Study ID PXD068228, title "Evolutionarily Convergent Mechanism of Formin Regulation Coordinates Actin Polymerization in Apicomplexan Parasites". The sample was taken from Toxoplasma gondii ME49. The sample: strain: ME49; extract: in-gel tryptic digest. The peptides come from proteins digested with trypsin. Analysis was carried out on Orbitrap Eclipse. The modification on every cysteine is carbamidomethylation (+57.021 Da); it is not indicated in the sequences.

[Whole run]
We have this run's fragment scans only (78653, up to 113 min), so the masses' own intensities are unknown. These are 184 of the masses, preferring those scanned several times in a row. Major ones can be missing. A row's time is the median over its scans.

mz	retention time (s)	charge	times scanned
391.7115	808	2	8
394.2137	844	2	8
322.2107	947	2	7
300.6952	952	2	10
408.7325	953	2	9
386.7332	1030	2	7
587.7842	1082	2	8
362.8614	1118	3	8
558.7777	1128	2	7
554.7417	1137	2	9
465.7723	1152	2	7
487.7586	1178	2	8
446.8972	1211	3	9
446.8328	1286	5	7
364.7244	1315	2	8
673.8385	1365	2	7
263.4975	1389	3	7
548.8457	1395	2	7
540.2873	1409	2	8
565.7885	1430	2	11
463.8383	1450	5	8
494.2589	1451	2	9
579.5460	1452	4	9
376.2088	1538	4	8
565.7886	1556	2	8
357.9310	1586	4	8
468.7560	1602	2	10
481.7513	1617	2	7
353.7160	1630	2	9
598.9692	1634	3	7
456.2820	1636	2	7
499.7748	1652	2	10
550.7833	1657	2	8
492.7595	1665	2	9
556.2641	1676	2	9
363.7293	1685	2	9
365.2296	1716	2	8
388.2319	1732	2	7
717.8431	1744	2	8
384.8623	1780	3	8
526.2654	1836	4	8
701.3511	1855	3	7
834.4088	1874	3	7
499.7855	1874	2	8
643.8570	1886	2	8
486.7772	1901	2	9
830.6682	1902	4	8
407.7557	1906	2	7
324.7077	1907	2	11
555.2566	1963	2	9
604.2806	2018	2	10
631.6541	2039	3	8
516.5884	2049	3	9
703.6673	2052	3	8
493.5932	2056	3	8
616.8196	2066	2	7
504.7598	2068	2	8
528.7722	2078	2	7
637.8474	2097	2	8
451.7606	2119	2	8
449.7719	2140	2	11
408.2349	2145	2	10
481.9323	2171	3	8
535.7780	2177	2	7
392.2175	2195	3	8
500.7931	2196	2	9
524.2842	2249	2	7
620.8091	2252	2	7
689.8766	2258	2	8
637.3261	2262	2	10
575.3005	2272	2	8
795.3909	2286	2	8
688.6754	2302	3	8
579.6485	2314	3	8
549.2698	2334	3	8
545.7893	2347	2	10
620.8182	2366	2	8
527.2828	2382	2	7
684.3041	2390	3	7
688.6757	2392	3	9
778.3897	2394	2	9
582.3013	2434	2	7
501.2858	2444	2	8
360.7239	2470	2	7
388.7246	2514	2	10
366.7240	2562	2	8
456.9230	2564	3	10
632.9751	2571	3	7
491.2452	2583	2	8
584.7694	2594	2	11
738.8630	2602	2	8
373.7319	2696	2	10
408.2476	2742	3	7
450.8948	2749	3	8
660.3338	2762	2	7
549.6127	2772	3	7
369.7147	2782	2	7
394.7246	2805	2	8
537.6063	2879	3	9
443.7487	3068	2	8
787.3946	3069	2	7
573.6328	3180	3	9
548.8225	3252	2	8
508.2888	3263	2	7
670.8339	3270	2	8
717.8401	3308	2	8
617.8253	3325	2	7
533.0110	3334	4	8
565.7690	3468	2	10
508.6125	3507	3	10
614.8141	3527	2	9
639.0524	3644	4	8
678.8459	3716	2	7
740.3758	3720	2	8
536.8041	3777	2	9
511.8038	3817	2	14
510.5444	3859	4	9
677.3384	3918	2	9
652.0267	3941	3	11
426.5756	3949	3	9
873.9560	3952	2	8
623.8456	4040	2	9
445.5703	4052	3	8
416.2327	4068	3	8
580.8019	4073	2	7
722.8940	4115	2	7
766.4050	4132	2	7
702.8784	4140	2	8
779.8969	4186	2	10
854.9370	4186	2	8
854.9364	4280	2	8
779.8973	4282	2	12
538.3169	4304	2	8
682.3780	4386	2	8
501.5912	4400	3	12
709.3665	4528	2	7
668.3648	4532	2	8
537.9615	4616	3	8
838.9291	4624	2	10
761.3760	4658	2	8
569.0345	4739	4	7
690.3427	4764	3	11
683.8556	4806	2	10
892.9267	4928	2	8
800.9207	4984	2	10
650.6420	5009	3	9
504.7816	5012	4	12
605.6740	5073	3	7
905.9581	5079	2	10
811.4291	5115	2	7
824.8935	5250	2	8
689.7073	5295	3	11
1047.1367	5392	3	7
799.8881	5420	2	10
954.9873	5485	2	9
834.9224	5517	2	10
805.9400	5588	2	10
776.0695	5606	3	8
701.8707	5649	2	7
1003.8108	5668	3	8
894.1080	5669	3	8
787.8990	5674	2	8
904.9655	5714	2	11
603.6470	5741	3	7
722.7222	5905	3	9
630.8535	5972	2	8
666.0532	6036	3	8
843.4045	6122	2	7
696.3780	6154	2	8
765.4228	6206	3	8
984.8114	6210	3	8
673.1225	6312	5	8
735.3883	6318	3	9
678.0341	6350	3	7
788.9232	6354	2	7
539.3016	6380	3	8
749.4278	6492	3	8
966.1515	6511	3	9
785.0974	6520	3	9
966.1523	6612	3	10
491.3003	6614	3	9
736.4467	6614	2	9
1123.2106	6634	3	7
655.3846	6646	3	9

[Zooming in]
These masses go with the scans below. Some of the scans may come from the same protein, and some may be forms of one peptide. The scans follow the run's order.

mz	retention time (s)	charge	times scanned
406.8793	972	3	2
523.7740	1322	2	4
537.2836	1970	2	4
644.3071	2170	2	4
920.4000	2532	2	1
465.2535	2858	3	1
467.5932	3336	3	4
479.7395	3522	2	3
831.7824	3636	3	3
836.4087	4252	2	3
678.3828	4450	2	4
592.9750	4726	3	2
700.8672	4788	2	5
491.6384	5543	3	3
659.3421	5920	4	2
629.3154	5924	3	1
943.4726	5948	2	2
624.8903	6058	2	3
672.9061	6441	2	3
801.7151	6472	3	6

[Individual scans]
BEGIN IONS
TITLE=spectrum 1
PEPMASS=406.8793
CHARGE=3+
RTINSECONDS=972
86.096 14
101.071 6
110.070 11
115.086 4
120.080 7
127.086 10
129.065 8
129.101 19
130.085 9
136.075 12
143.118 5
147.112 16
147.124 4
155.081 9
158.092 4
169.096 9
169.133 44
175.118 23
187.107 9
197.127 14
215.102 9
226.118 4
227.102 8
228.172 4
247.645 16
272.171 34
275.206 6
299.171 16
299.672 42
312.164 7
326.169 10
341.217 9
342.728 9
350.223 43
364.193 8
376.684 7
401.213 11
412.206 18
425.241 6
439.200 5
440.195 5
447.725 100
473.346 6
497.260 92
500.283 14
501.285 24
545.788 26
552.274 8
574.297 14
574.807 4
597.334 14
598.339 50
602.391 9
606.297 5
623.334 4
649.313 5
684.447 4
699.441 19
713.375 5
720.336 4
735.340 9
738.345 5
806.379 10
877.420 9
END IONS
Putative IDs:
  AGPVAAEEYRR [99%]
Source protein: Phosphatidate cytidylyltransferase (TGME49_254365, A0A125YJA6)
Annotation:
  101.071 a2
  129.065 b2
  136.075 immonium Y
  158.092 y1-NH3
  175.118 y1
  226.118 b3
  247.645 y3++
  312.164 y4++
  364.193 y9+++
  376.684 y5++
  412.206 y6++
  447.725 y7++
  497.260 y8++
  545.788 y9++
  574.297 y10++
  606.297 y4-NH3
  623.334 y4
  735.340 y5-NH3
  806.379 y6-NH3
  877.420 y7-NH3

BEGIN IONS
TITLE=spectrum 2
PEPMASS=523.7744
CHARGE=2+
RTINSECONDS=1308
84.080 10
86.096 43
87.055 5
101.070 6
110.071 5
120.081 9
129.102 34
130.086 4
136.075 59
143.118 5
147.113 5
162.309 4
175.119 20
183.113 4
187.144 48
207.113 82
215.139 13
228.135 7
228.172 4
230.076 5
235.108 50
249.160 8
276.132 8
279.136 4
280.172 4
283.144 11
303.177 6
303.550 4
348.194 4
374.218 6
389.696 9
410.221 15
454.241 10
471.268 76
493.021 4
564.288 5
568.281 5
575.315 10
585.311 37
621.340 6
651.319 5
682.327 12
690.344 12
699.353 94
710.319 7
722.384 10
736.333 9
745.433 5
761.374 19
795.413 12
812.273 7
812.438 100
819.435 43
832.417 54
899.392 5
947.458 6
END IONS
Putative IDs:
  AYLNNPAQR [99%]
Source protein: RNA recognition motif-containing protein (TGME49_294710, A0A125YVJ3)
Annotation:
  86.096 immonium L/I
  87.055 immonium N
  101.070 immonium Q
  136.075 immonium Y
  175.119 y1
  207.113 a2
  228.135 internal LN
  235.108 b2
  303.177 y2
  348.194 b3
  374.218 y3
  454.241 y4-NH3
  471.268 y4
  568.281 y5-NH3
  585.311 y5
  682.327 y6-NH3
  699.353 y6
  795.413 y7-NH3
  812.438 y7
Probable co-eluting peptide: TLAADETVAR, 2+, precursor 523.78. Ions: b2 215.139, y5 575.315, y6 690.344, y7 761.374, y8 832.417

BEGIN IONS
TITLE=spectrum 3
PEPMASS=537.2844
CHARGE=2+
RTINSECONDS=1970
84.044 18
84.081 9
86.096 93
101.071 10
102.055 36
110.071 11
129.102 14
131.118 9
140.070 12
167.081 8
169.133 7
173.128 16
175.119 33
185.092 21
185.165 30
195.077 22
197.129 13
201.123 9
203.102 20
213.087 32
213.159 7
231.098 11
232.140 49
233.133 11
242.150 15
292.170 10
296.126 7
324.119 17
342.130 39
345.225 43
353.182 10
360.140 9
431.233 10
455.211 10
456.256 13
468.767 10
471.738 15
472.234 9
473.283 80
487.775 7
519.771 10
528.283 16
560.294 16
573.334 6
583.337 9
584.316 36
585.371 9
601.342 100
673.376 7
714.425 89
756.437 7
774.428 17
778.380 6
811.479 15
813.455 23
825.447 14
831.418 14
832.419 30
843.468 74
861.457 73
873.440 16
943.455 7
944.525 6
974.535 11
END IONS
Putative IDs:
  ETELQQLGR [99%]
Source protein: RNA recognition motif-containing protein (TGME49_294710, A0A125YVJ3)
Annotation:
  84.044 immonium E-H2O
  86.096 immonium L/I
  101.071 immonium Q
  102.055 a1
  175.119 y1
  203.102 a2
  213.087 b2-H2O
  231.098 b2
  232.140 y2
  242.150 internal LQ
  342.130 b3-H2O
  345.225 y3
  360.140 b3
  455.211 b4-H2O
  456.256 y4-NH3
  473.283 y4
  528.283 parent-H2O++
  584.316 y5-NH3
  601.342 y5
  714.425 y6
  843.468 y7
  944.525 y8

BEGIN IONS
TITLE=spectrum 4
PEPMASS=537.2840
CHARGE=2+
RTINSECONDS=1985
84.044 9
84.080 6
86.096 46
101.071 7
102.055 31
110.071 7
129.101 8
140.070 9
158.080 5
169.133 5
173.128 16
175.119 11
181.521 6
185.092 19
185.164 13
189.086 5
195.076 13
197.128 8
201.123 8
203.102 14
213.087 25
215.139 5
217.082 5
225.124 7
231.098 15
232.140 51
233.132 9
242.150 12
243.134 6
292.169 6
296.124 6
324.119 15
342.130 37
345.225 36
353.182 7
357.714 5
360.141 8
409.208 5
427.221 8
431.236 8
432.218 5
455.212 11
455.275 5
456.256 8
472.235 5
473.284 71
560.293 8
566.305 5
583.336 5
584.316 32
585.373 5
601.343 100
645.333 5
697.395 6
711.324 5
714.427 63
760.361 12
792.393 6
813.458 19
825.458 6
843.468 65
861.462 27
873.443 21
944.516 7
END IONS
The same precursor as scan 3 and at about the same time. The peaks in common include scan 3's y1, y2, y3, y4, y5, y6, y7 and y8.
Putative IDs:
  ETELQQLGR [99%]
Source protein: RNA recognition motif-containing protein (TGME49_294710, A0A125YVJ3)
Annotation:
  84.044 immonium E-H2O
  86.096 immonium L/I
  101.071 immonium Q
  102.055 a1
  175.119 y1
  203.102 a2
  213.087 b2-H2O
  215.139 internal EL-CO
  225.124 internal EL-H2O
  231.098 b2
  232.140 y2
  242.150 internal LQ
  243.134 internal EL
  342.130 b3-H2O
  345.225 y3
  357.714 y6++
  360.141 b3
  455.212 b4-H2O
  455.275 y4-H2O
  456.256 y4-NH3
  473.284 y4
  584.316 y5-NH3
  601.343 y5
  697.395 y6-NH3
  714.427 y6
  825.458 y7-H2O
  843.468 y7
  944.516 y8

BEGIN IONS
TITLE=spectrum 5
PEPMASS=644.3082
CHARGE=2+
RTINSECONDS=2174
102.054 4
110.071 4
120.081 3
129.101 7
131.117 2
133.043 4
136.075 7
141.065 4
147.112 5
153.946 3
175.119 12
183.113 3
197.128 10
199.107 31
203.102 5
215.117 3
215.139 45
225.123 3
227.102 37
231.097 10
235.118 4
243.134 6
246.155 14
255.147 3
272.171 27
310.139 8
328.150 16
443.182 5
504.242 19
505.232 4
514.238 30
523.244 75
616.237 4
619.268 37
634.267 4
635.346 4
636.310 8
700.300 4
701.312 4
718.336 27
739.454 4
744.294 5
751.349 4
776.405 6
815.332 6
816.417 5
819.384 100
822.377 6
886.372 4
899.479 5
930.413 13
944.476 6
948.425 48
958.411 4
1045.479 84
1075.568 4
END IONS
Putative IDs:
  ELPETVDEEAR [99%]
Source protein: Serine/threonine-protein kinase WNG2 (ROP34, A0A7J6K7I9)
Annotation:
  102.054 a1
  175.119 y1
  199.107 internal PE-CO
  203.102 internal ET-CO
  215.139 a2
  225.123 b2-H2O
  227.102 internal PE
  231.097 internal ET
  243.134 b2
  246.155 y2
  310.139 y5++
  328.150 internal PET
  504.242 y4
  514.238 y9-H2O++
  523.244 y9++
  619.268 y5
  701.312 y6-NH3
  718.336 y6
  819.384 y7
  930.413 y8-H2O
  948.425 y8
  1045.479 y9

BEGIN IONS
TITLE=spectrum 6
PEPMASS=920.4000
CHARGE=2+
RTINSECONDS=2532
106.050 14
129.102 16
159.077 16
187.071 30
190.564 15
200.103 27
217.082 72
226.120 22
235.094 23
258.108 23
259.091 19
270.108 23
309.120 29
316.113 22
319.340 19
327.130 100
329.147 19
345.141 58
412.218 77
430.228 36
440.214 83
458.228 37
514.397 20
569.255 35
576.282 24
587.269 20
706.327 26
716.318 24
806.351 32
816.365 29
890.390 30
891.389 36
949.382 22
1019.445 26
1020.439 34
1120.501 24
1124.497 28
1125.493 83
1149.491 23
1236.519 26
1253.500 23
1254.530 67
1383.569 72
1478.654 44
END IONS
Putative IDs:
  EGTGLEEGFNKEDAQES [99%]
Source protein: Serine/threonine-protein kinase WNG2 (ROP34, A0A7J6K7I9)
Annotation:
  106.050 y1
  159.077 a2
  187.071 b2
  200.103 internal AQ
  217.082 y2-H2O
  235.094 y2
  258.108 internal QE
  259.091 internal EE
  270.108 b3-H2O
  316.113 internal EEG
  327.130 b4-H2O
  329.147 internal AQE
  345.141 b4
  430.228 a5
  440.214 b5-H2O
  458.228 b5
  569.255 b6-H2O
  587.269 b6
  716.318 b7
  806.351 y7
  1124.497 y10
  1236.519 y11-NH3
  1478.654 y13-NH3

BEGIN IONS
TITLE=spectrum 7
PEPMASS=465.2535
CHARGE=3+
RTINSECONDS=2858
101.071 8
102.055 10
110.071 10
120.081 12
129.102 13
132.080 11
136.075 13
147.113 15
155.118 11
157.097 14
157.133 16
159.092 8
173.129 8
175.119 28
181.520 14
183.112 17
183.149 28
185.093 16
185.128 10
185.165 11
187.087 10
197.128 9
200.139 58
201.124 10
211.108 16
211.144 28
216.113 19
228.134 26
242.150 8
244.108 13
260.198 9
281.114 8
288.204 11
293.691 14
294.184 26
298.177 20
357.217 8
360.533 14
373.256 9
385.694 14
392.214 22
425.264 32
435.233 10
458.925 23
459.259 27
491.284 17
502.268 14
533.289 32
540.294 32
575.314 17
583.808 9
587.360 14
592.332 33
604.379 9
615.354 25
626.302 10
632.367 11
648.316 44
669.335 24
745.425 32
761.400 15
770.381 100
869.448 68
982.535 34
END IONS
Putative IDs:
  NLSPLVTEDHIR [99%]
Source protein: RNA recognition motif-containing protein (TGME49_294710, A0A125YVJ3)
Annotation:
  102.055 immonium E
  110.071 immonium H
  175.119 y1
  200.139 a2
  211.108 b2-NH3
  228.134 b2
  288.204 y2
  298.177 internal LSP
  360.533 y9+++
  385.694 y6++
  425.264 y3
  435.233 y7++
  540.294 y4
  583.808 y10++
  669.335 y5
  770.381 y6
  869.448 y7
  982.535 y8

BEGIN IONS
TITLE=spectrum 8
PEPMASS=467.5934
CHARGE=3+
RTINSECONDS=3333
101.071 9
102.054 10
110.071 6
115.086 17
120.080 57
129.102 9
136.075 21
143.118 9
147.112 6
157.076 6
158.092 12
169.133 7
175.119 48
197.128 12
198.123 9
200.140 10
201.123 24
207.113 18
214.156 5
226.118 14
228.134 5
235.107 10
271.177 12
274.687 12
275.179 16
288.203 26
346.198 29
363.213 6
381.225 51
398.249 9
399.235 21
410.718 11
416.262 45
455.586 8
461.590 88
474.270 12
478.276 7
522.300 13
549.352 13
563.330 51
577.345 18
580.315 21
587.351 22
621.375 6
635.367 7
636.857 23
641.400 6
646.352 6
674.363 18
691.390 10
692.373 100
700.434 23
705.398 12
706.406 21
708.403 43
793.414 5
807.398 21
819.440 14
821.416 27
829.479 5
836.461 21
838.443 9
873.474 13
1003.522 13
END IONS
Putative IDs:
  QLRPVDEFQLR [99%]
Source protein: Serine/threonine-protein kinase WNG2 (ROP34, A0A7J6K7I9)
Annotation:
  101.071 a1
  102.054 immonium E
  120.080 immonium F
  158.092 y1-NH3
  169.133 internal PV-CO
  175.119 y1
  197.128 internal PV
  214.156 a2
  271.177 y2-NH3
  288.203 y2
  346.198 b6-H2O++
  381.225 b3-NH3
  398.249 b3
  399.235 y3-NH3
  410.718 b7-H2O++
  416.262 y3
  461.590 parent-H2O+++
  478.276 b4-NH3
  563.330 y4
  577.345 b5-NH3
  580.315 y9++
  636.857 y10++
  674.363 y5-H2O
  691.390 b6-H2O
  692.373 y5
  807.398 y6
  821.416 b7-NH3
  838.443 b7
  1003.522 y8

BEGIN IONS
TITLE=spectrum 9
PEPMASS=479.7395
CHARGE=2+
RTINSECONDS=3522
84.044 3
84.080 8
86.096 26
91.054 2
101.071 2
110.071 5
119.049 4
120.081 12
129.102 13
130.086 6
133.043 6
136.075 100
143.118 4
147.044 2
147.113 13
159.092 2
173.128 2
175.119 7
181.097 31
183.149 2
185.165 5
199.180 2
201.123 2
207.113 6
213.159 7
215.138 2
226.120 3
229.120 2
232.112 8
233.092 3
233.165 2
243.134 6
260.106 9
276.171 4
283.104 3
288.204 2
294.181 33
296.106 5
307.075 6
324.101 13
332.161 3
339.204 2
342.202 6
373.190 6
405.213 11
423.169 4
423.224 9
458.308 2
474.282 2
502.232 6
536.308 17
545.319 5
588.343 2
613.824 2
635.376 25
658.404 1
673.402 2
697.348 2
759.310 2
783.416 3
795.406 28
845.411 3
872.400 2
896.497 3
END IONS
Putative IDs:
  YCVLEFK [99%]
Source protein: RNA recognition motif-containing protein (TGME49_294710, A0A125YVJ3)
Annotation:
  84.044 immonium E-H2O
  84.080 immonium K-NH3
  86.096 immonium L/I
  120.081 immonium F
  129.102 y1-H2O
  130.086 y1-NH3
  133.043 immonium C(cam)
  136.075 immonium Y
  147.113 y1
  185.165 internal VL-CO
  213.159 internal VL
  215.138 internal LE-CO
  232.112 internal CV-CO
  243.134 internal LE
  260.106 internal CV
  276.171 y2-H2O
  294.181 y2
  296.106 a2
  324.101 b2
  342.202 internal VLE
  373.190 internal CVL
  405.213 y3-H2O
  423.169 b3
  423.224 y3
  502.232 internal CVLE
  536.308 y4
  635.376 y5
  795.406 y6

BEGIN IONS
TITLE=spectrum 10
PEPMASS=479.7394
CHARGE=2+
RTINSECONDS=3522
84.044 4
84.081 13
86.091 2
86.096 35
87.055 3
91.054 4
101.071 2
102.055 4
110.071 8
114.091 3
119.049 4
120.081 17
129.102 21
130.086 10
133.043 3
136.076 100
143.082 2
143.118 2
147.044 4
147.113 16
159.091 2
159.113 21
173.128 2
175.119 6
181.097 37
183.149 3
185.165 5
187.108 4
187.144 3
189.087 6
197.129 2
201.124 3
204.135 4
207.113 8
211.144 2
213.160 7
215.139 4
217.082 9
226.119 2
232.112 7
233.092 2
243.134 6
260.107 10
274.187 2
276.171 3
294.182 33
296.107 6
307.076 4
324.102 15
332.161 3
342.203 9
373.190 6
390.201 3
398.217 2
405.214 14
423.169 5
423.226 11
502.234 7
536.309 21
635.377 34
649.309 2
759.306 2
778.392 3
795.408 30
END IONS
The same precursor as scan 9 and at about the same time. The peaks in common include scan 9's b2, b3, y1, y2, y3, y4, y5 and y6.
Putative IDs:
  YCVLEFK [99%]
Source protein: RNA recognition motif-containing protein (TGME49_294710, A0A125YVJ3)
Annotation:
  84.044 immonium E-H2O
  84.081 immonium K-NH3
  86.096 immonium L/I
  102.055 immonium E
  120.081 immonium F
  129.102 y1-H2O
  130.086 y1-NH3
  133.043 immonium C(cam)
  136.076 immonium Y
  147.113 y1
  185.165 internal VL-CO
  213.160 internal VL
  215.139 internal LE-CO
  232.112 internal CV-CO
  243.134 internal LE
  260.107 internal CV
  276.171 y2-H2O
  294.182 y2
  296.107 a2
  324.102 b2
  342.203 internal VLE
  373.190 internal CVL
  390.201 internal LEF
  405.214 y3-H2O
  423.169 b3
  423.226 y3
  502.234 internal CVLE
  536.309 y4
  635.377 y5
  795.408 y6

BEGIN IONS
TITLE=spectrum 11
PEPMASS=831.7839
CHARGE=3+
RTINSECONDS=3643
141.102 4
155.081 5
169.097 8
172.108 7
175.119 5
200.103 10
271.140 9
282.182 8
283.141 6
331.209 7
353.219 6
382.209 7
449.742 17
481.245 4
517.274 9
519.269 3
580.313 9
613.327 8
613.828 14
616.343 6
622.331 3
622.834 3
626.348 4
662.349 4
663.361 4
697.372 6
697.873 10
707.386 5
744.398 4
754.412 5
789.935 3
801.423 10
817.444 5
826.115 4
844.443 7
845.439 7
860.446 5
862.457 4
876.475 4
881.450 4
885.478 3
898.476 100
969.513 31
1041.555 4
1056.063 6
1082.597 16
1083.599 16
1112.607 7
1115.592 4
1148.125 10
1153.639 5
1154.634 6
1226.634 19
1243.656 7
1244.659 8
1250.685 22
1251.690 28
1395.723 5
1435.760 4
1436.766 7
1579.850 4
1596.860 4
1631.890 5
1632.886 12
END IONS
Putative IDs:
  QAALNVQHPVGQPALAPGQVGEGVR [99%]
Source protein: RNA recognition motif-containing protein (TGME49_294710, A0A125YVJ3)
Annotation:
  141.102 internal PA-CO
  155.081 internal PG
  169.097 internal PA
  172.108 a2
  175.119 y1
  200.103 b2
  271.140 b3
  282.182 internal PAL
  283.141 internal GQP
  331.209 y3
  353.219 internal PALA
  382.209 internal PVGQ
  449.742 y9++
  481.245 b5-NH3
  517.274 y5
  580.313 b6-NH3
  613.327 b12-H2O++
  616.343 y6
  622.331 b12++
  622.834 b12++ isotope
  662.349 b13-NH3++
  697.372 b14-H2O++
  697.873 b14-H2O++ isotope
  707.386 b7-H2O
  744.398 y7
  754.412 b15-NH3++
  801.423 y8
  826.115 parent-NH3+++
  844.443 b8-H2O
  862.457 b8
  881.450 y9-NH3
  898.476 y9
  969.513 y10
  1041.555 b10-NH3
  1082.597 y11
  1083.599 y11 isotope
  1115.592 b11
  1153.639 y12
  1154.634 y12 isotope
  1226.634 b12-NH3
  1243.656 b12
  1244.659 b12 isotope
  1250.685 y13
  1251.690 y13 isotope
  1435.760 y15
  1436.766 y15 isotope
  1631.890 y17

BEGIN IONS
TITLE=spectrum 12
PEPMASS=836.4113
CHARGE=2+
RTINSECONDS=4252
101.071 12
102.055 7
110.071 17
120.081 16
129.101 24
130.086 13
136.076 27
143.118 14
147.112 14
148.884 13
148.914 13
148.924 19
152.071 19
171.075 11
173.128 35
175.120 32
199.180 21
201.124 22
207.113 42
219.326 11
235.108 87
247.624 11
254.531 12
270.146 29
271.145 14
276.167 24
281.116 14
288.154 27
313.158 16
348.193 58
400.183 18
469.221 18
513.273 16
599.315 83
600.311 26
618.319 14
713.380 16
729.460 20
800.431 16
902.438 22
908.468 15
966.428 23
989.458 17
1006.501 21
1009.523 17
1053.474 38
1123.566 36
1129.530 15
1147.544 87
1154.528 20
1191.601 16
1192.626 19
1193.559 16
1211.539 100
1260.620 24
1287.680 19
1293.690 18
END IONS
Putative IDs:
  SFLIGTSGYM[Oxidation]PPETR [90%]
Source protein: Serine/threonine-protein kinase WNG2 (ROP34, A0A7J6K7I9)
Annotation:
  102.055 immonium E
  120.081 immonium F
  136.076 immonium Y
  175.120 y1
  207.113 a2
  235.108 b2
  276.167 y2
  348.193 b3
  599.315 y5
  902.438 y8-CH4SO
  966.428 y8
  1053.474 y9
  1147.544 y11-CH4SO
  1154.528 y10
  1211.539 y11
  1260.620 y12-CH4SO

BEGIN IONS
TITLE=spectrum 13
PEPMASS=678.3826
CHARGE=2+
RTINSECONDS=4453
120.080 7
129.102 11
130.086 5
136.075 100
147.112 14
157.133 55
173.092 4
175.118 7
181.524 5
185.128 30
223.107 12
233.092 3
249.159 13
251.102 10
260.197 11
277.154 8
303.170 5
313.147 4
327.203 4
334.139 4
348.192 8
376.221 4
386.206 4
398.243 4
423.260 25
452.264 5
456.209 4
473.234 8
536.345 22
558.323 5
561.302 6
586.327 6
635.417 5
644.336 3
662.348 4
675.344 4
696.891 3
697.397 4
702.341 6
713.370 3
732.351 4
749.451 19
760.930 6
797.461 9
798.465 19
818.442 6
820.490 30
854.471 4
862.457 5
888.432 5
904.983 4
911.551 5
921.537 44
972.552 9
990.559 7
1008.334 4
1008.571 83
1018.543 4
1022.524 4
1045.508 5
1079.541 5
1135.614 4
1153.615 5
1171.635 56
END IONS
Putative IDs:
  ALYSTANVLYIK [99%]
Source protein: RNA recognition motif-containing protein (TGME49_294710, A0A125YVJ3)
Annotation:
  129.102 y1-H2O
  130.086 y1-NH3
  136.075 immonium Y
  147.112 y1
  157.133 a2
  173.092 internal TA
  185.128 b2
  223.107 internal YS-CO
  233.092 internal YS-H2O
  249.159 internal LY-CO
  251.102 internal YS
  260.197 y2
  277.154 internal LY
  327.203 internal NVL
  348.192 b3
  376.221 internal VLY
  386.206 internal TANV
  398.243 internal ANVL
  423.260 y3
  452.264 y8-H2O++
  536.345 y4
  586.327 y10++
  635.417 y5
  749.451 y6
  820.490 y7
  921.537 y8
  990.559 y9-H2O
  1008.571 y9
  1079.541 b10-NH3
  1153.615 y10-H2O
  1171.635 y10

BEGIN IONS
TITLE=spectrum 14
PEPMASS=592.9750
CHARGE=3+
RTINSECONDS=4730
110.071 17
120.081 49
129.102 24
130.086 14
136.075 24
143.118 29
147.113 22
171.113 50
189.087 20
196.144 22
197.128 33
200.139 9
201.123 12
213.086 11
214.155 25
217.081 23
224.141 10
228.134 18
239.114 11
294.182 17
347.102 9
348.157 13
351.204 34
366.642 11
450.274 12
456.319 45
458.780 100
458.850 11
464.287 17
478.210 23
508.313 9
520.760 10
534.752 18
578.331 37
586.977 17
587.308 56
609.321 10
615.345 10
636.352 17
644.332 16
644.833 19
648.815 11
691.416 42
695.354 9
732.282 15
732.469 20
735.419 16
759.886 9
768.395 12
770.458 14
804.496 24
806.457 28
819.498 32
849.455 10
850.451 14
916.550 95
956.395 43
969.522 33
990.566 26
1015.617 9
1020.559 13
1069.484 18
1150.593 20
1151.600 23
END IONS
Putative IDs:
  QIFTHCGEILNIGFK [99%]
Source protein: RNA recognition motif-containing protein (TGME49_294710, A0A125YVJ3)
Annotation:
  110.071 immonium H
  120.081 immonium F
  129.102 y1-H2O
  130.086 y1-NH3
  147.113 y1
  214.155 a2
  224.141 b2-H2O
  294.182 y2
  347.102 internal CGE
  351.204 y3
  464.287 y4
  478.210 b8-H2O++
  534.752 b9-H2O++
  578.331 y5
  586.977 parent-H2O+++
  587.308 parent-NH3+++
  609.321 b5-H2O
  644.332 y11++
  644.833 y11++ isotope
  648.815 b11-NH3++
  691.416 y6
  759.886 y13-NH3++
  768.395 y13++
  804.496 y7
  956.395 b8-NH3
  990.566 y9
  1069.484 b9-NH3
  1150.593 y10
  1151.600 y10 isotope

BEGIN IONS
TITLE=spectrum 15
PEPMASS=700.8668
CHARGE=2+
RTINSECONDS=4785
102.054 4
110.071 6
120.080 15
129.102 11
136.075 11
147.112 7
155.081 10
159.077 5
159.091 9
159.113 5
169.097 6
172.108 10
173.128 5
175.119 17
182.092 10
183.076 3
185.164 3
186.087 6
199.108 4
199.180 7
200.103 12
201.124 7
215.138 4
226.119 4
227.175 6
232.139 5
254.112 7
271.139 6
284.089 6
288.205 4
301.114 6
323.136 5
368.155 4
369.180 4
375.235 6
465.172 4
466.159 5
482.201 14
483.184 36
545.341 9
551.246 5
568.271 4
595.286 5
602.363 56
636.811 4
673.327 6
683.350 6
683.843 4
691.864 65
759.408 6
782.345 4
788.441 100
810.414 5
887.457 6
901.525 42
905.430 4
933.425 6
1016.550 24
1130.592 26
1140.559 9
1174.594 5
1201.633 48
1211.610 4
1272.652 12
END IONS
Putative IDs:
  QAANDIWGGLSIR [99%]
Source protein: Phosphatidate cytidylyltransferase (TGME49_254365, A0A125YJA6)
Annotation:
  159.091 immonium W
  172.108 a2
  173.128 internal LS-CO
  175.119 y1
  182.092 b2-H2O
  183.076 b2-NH3
  186.087 internal AN
  200.103 b2
  201.124 internal LS
  254.112 b3-NH3
  271.139 b3
  288.205 y2
  301.114 internal AND
  368.155 b4-NH3
  375.235 y3
  482.201 b5-H2O
  483.184 b5-NH3
  545.341 y5
  595.286 b6-H2O
  602.363 y6
  691.864 parent-H2O++
  782.345 b7-NH3
  788.441 y7
  901.525 y8
  1016.550 y9
  1130.592 y10
  1201.633 y11

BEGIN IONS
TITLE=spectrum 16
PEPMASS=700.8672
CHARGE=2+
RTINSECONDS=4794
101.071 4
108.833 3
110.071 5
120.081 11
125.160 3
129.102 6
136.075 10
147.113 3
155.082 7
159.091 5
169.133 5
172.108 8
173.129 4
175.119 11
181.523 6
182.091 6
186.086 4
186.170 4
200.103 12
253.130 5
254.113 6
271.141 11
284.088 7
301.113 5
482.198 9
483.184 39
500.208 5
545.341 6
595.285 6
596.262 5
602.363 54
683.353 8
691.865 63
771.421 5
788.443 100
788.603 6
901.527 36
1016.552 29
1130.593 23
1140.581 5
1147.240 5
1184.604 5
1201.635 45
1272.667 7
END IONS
The same precursor as scan 15 and at about the same time. Recurring here: that scan's y1, y5, y6, y7, y8, y9, y10 and y11.
Putative IDs:
  QAANDIWGGLSIR [99%]
Source protein: Phosphatidate cytidylyltransferase (TGME49_254365, A0A125YJA6)
Annotation:
  101.071 a1
  159.091 immonium W
  172.108 a2
  175.119 y1
  182.091 b2-H2O
  186.086 internal AN
  200.103 b2
  253.130 b3-H2O
  254.113 b3-NH3
  271.141 b3
  301.113 internal AND
  482.198 b5-H2O
  483.184 b5-NH3
  500.208 b5
  545.341 y5
  595.285 b6-H2O
  602.363 y6
  691.865 parent-H2O++
  771.421 y7-NH3
  788.443 y7
  901.527 y8
  1016.552 y9
  1130.593 y10
  1184.604 y11-NH3
  1201.635 y11
  1272.667 y12

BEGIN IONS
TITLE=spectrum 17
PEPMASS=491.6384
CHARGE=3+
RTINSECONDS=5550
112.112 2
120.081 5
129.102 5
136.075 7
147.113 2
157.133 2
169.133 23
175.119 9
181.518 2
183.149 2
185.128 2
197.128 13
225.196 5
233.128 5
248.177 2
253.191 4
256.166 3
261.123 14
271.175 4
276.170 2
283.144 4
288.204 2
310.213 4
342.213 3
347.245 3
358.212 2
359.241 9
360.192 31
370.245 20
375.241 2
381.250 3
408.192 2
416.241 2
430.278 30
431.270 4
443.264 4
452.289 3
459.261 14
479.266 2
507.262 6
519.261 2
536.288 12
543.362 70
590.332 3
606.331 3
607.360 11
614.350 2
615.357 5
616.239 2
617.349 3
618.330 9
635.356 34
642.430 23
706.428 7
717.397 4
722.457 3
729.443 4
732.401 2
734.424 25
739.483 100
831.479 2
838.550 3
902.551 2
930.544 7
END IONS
Putative IDs:
  KFPYVVPVLAALR [99%]
Source protein: Serine/threonine-protein kinase WNG2 (ROP34, A0A7J6K7I9)
Annotation:
  120.081 immonium F
  136.075 immonium Y
  157.133 internal LA-CO
  169.133 internal VP-CO
  175.119 y1
  185.128 internal LA
  197.128 internal VP
  233.128 internal PY-CO
  248.177 a2
  256.166 internal LAA
  261.123 internal PY
  271.175 y2-NH3
  276.170 b2
  288.204 y2
  310.213 internal PVL
  342.213 y3-NH3
  359.241 y3
  360.192 internal PYV
  370.245 y7++
  381.250 internal PVLA
  408.192 internal FPY
  416.241 b7++
  430.278 y4
  452.289 internal PVLAA
  459.261 internal PYVV
  507.262 internal FPYV
  519.261 b4-NH3
  536.288 b4
  543.362 y5
  607.360 a5
  617.349 b5-H2O
  618.330 b5-NH3
  635.356 b5
  642.430 y6
  706.428 a6
  717.397 b6-NH3
  722.457 y7-NH3
  734.424 b6
  739.483 y7
  831.479 b7
  838.550 y8
  902.551 a8
  930.544 b8

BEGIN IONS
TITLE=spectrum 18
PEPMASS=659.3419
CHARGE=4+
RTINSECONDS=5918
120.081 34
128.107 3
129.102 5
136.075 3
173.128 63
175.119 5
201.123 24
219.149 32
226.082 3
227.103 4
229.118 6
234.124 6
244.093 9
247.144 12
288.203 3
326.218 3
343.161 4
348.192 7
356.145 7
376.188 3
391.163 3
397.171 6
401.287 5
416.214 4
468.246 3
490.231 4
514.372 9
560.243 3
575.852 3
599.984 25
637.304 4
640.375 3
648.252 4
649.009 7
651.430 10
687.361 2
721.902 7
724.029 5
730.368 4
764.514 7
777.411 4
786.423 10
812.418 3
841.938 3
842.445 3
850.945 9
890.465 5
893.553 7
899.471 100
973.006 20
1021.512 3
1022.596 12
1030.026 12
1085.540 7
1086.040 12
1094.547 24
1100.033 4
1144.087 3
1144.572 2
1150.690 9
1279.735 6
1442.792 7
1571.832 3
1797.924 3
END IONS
Putative IDs:
  TVFVENFPEEYEKEELHLLLR [99%]
Source protein: RNA recognition motif-containing protein (TGME49_294710, A0A125YVJ3)
Annotation:
  120.081 immonium F
  136.075 immonium Y
  173.128 a2
  175.119 y1
  201.123 b2
  219.149 internal VF-CO
  226.082 internal EN-H2O
  227.103 internal PE
  229.118 internal VE
  244.093 internal EN
  247.144 internal VF
  288.203 y2
  326.218 y5++
  343.161 internal VEN
  348.192 b3
  356.145 internal PEE
  376.188 internal FVE
  391.163 internal ENF
  401.287 y3
  490.231 internal FVEN
  514.372 y4
  575.852 y9++
  599.984 y14+++
  640.375 y10++
  648.252 internal PEEYE
  649.009 y15+++
  651.430 y5
  721.902 y11++
  764.514 y6
  777.411 y12-H2O++
  786.423 y12++
  841.938 y13-H2O++
  842.445 y13-H2O++ isotope
  850.945 y13++
  890.465 y14-H2O++
  893.553 y7
  899.471 y14++
  973.006 y15++
  1021.512 y16-NH3++
  1022.596 y8
  1030.026 y16++
  1085.540 y17-H2O++
  1086.040 y17-NH3++
  1094.547 y17++
  1144.087 y18++
  1150.690 y9
  1279.735 y10
  1442.792 y11
  1571.832 y12
  1797.924 y14

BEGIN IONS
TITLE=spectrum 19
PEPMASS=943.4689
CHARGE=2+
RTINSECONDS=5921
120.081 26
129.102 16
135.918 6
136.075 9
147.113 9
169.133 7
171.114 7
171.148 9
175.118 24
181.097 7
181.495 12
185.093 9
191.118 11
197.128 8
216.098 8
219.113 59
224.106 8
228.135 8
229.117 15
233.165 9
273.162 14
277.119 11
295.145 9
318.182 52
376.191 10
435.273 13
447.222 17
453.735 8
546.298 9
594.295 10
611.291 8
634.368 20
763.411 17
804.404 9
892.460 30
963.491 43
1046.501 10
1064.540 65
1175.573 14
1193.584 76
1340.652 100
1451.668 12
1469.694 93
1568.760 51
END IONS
Putative IDs:
  FAVVEFETAEEAQFLR [99%]
Source protein: RNA recognition motif-containing protein (TGME49_294710, A0A125YVJ3)
Annotation:
  120.081 immonium F
  171.114 internal AV
  175.118 y1
  191.118 a2
  219.113 b2
  229.117 internal VE
  277.119 internal EF
  318.182 b3
  435.273 y3
  546.298 b5
  634.368 y5
  763.411 y6
  892.460 y7
  963.491 y8
  1064.540 y9
  1175.573 y10-H2O
  1193.584 y10
  1340.652 y11
  1451.668 b13
  1469.694 y12
  1568.760 y13

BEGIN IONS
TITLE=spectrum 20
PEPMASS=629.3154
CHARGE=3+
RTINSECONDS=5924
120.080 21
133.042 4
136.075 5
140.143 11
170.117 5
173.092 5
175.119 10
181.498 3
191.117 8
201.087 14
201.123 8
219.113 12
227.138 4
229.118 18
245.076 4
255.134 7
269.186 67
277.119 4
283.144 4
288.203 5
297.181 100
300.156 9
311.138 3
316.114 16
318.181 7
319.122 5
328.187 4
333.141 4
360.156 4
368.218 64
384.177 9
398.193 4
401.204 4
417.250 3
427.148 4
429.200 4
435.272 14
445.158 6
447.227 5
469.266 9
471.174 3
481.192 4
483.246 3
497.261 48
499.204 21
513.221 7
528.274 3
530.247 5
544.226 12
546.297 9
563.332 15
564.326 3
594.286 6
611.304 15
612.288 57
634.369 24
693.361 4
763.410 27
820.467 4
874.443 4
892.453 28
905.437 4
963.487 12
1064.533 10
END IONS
The same neutral mass as scan 19, at another charge and at about the same time. Recurring here: scan 19's b5, y1, y3, y5, y6, y7, y8 and y9.
Putative IDs:
  FAVVEFETAEEAQFLR [99%]
Source protein: RNA recognition motif-containing protein (TGME49_294710, A0A125YVJ3)
Annotation:
  120.080 immonium F
  175.119 y1
  191.117 a2
  219.113 b2
  288.203 y2
  318.181 b3
  328.187 internal VVE
  417.250 b4
  435.272 y3
  546.297 b5
  563.332 y4
  634.369 y5
  693.361 b6
  763.410 y6
  874.443 y7-H2O
  892.453 y7
  905.437 b8-H2O
  963.487 y8
  1064.533 y9

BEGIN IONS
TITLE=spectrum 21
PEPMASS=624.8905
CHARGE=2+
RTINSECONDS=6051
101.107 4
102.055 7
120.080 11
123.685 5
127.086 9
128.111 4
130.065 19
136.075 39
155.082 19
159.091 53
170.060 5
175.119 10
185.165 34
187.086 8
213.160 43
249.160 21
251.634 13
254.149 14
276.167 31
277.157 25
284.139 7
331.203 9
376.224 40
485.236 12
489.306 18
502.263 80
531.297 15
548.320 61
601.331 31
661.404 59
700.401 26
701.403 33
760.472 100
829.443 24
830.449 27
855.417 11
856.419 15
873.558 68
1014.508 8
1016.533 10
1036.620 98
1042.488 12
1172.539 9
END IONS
Putative IDs:
  VLYLVLPLYR [99%]
Source protein: Serine/threonine-protein kinase WNG2 (ROP34, A0A7J6K7I9)
Annotation:
  136.075 immonium Y
  175.119 y1
  185.165 a2
  213.160 b2
  249.160 internal LY-CO
  277.157 internal LY
  331.203 y5++
  376.224 b3
  489.306 b4
  531.297 y4-NH3
  548.320 y4
  661.404 y5
  760.472 y6
  873.558 y7
  1036.620 y8
Probable co-eluting peptide: GPVFGGGPWWEVVPETR, 3+, precursor 623.98. Ions: b2 155.082, b3 254.149, y2 276.167, y4 502.263, y5 601.331, y6 700.401, y7 829.443, b9 855.417

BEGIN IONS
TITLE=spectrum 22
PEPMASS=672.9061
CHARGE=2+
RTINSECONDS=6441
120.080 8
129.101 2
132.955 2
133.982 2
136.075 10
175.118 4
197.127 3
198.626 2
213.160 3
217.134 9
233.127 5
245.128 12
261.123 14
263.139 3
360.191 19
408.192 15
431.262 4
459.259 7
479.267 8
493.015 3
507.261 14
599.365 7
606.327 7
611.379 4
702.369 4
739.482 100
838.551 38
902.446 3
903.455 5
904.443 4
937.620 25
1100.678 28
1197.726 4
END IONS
Compared with scan 17, the neutral mass is about 128.10 Da lighter. Recurring here: scan 17's y1, y7 and y8. Moved by the same mass: scan 17's b4 to 408.192 (b3 here), b5 to 507.261 (b4 here), b6 to 606.327 (b5 here).
Putative IDs:
  FPYVVPVLAALR [99%]
Source protein: Serine/threonine-protein kinase WNG2 (ROP34, A0A7J6K7I9)
Annotation:
  120.080 immonium F
  136.075 immonium Y
  175.118 y1
  197.127 internal VP
  213.160 internal VL
  217.134 a2
  233.127 internal PY-CO
  245.128 b2
  261.123 internal PY
  263.139 internal YV
  360.191 internal PYV
  408.192 b3
  459.259 internal PYVV
  479.267 a4
  507.261 b4
  599.365 y11++
  606.327 b5
  739.482 y7
  838.551 y8
  937.620 y9
  1100.678 y10
  1197.726 y11

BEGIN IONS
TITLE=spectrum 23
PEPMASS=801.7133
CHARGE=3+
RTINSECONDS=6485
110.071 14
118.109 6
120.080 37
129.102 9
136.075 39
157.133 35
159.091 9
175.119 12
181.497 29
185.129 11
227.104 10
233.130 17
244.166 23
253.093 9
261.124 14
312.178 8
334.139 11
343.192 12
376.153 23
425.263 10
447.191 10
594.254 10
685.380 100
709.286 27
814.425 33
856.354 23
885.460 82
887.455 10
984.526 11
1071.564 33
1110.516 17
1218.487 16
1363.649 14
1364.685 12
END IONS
Putative IDs:
  AIPYDAFDFYESVAEPYIHR [99%]
Source protein: Serine/threonine-protein kinase WNG2 (ROP34, A0A7J6K7I9)
Annotation:
  110.071 immonium H
  120.080 immonium F
  136.075 immonium Y
  157.133 a2
  175.119 y1
  185.129 b2
  227.104 internal EP
  233.130 internal PY-CO
  261.124 internal PY
  312.178 y2
  334.139 internal DAF
  343.192 y5++
  376.153 internal PYD
  425.263 y3
  447.191 internal PYDA
  594.254 internal PYDAF
  685.380 y5
  709.286 internal PYDAFD
  814.425 y6
  885.460 y7
  984.526 y8
  1071.564 y9
  1363.649 y11

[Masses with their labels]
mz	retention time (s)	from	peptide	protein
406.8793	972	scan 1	AGPVAAEEYRR	Phosphatidate cytidylyltransferase (A0A125YJA6)
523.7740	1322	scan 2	AYLNNPAQR	RNA recognition motif-containing protein (A0A125YVJ3)
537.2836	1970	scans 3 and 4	ETELQQLGR	RNA recognition motif-containing protein (A0A125YVJ3)
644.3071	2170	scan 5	ELPETVDEEAR	ROP34
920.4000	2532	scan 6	EGTGLEEGFNKEDAQES	ROP34
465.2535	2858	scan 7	NLSPLVTEDHIR	RNA recognition motif-containing protein (A0A125YVJ3)
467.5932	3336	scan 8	QLRPVDEFQLR	ROP34
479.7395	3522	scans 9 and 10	YCVLEFK	RNA recognition motif-containing protein (A0A125YVJ3)
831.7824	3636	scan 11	QAALNVQHPVGQPALAPGQVGEGVR	RNA recognition motif-containing protein (A0A125YVJ3)
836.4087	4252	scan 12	SFLIGTSGYM[Oxidation]PPETR	ROP34
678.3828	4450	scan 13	ALYSTANVLYIK	RNA recognition motif-containing protein (A0A125YVJ3)
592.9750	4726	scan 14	QIFTHCGEILNIGFK	RNA recognition motif-containing protein (A0A125YVJ3)
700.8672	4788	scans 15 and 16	QAANDIWGGLSIR	Phosphatidate cytidylyltransferase (A0A125YJA6)
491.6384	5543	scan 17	KFPYVVPVLAALR	ROP34
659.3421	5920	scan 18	TVFVENFPEEYEKEELHLLLR	RNA recognition motif-containing protein (A0A125YVJ3)
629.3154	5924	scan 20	FAVVEFETAEEAQFLR	RNA recognition motif-containing protein (A0A125YVJ3)
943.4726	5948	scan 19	FAVVEFETAEEAQFLR	RNA recognition motif-containing protein (A0A125YVJ3)
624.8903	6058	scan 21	VLYLVLPLYR	ROP34
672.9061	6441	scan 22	FPYVVPVLAALR	ROP34
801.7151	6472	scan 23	AIPYDAFDFYESVAEPYIHR	ROP34

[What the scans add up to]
- Scans 1, 15 and 16: 2 peptides of Phosphatidate cytidylyltransferase (TGME49_254365, A0A125YJA6). These scans cover residues 30-40 and 234-246 of its 255 residues.
- Scans 2, 3, 4, 7, 9, 10, 11, 13, 14, 18, 19 and 20: 9 peptides of RNA recognition motif-containing protein (TGME49_294710, A0A125YVJ3). These scans cover residues 15-69, 128-152, 268-297 and 317-332 of its 1151 residues.
- Scans 5, 6, 8, 12, 17, 21, 22 and 23: 8 peptides of Serine/threonine-protein kinase WNG2 (ROP34, A0A7J6K7I9). These scans cover residues 127-137, 187-206, 213-225, 231-251, 307-321 and 537-553 of its 553 residues.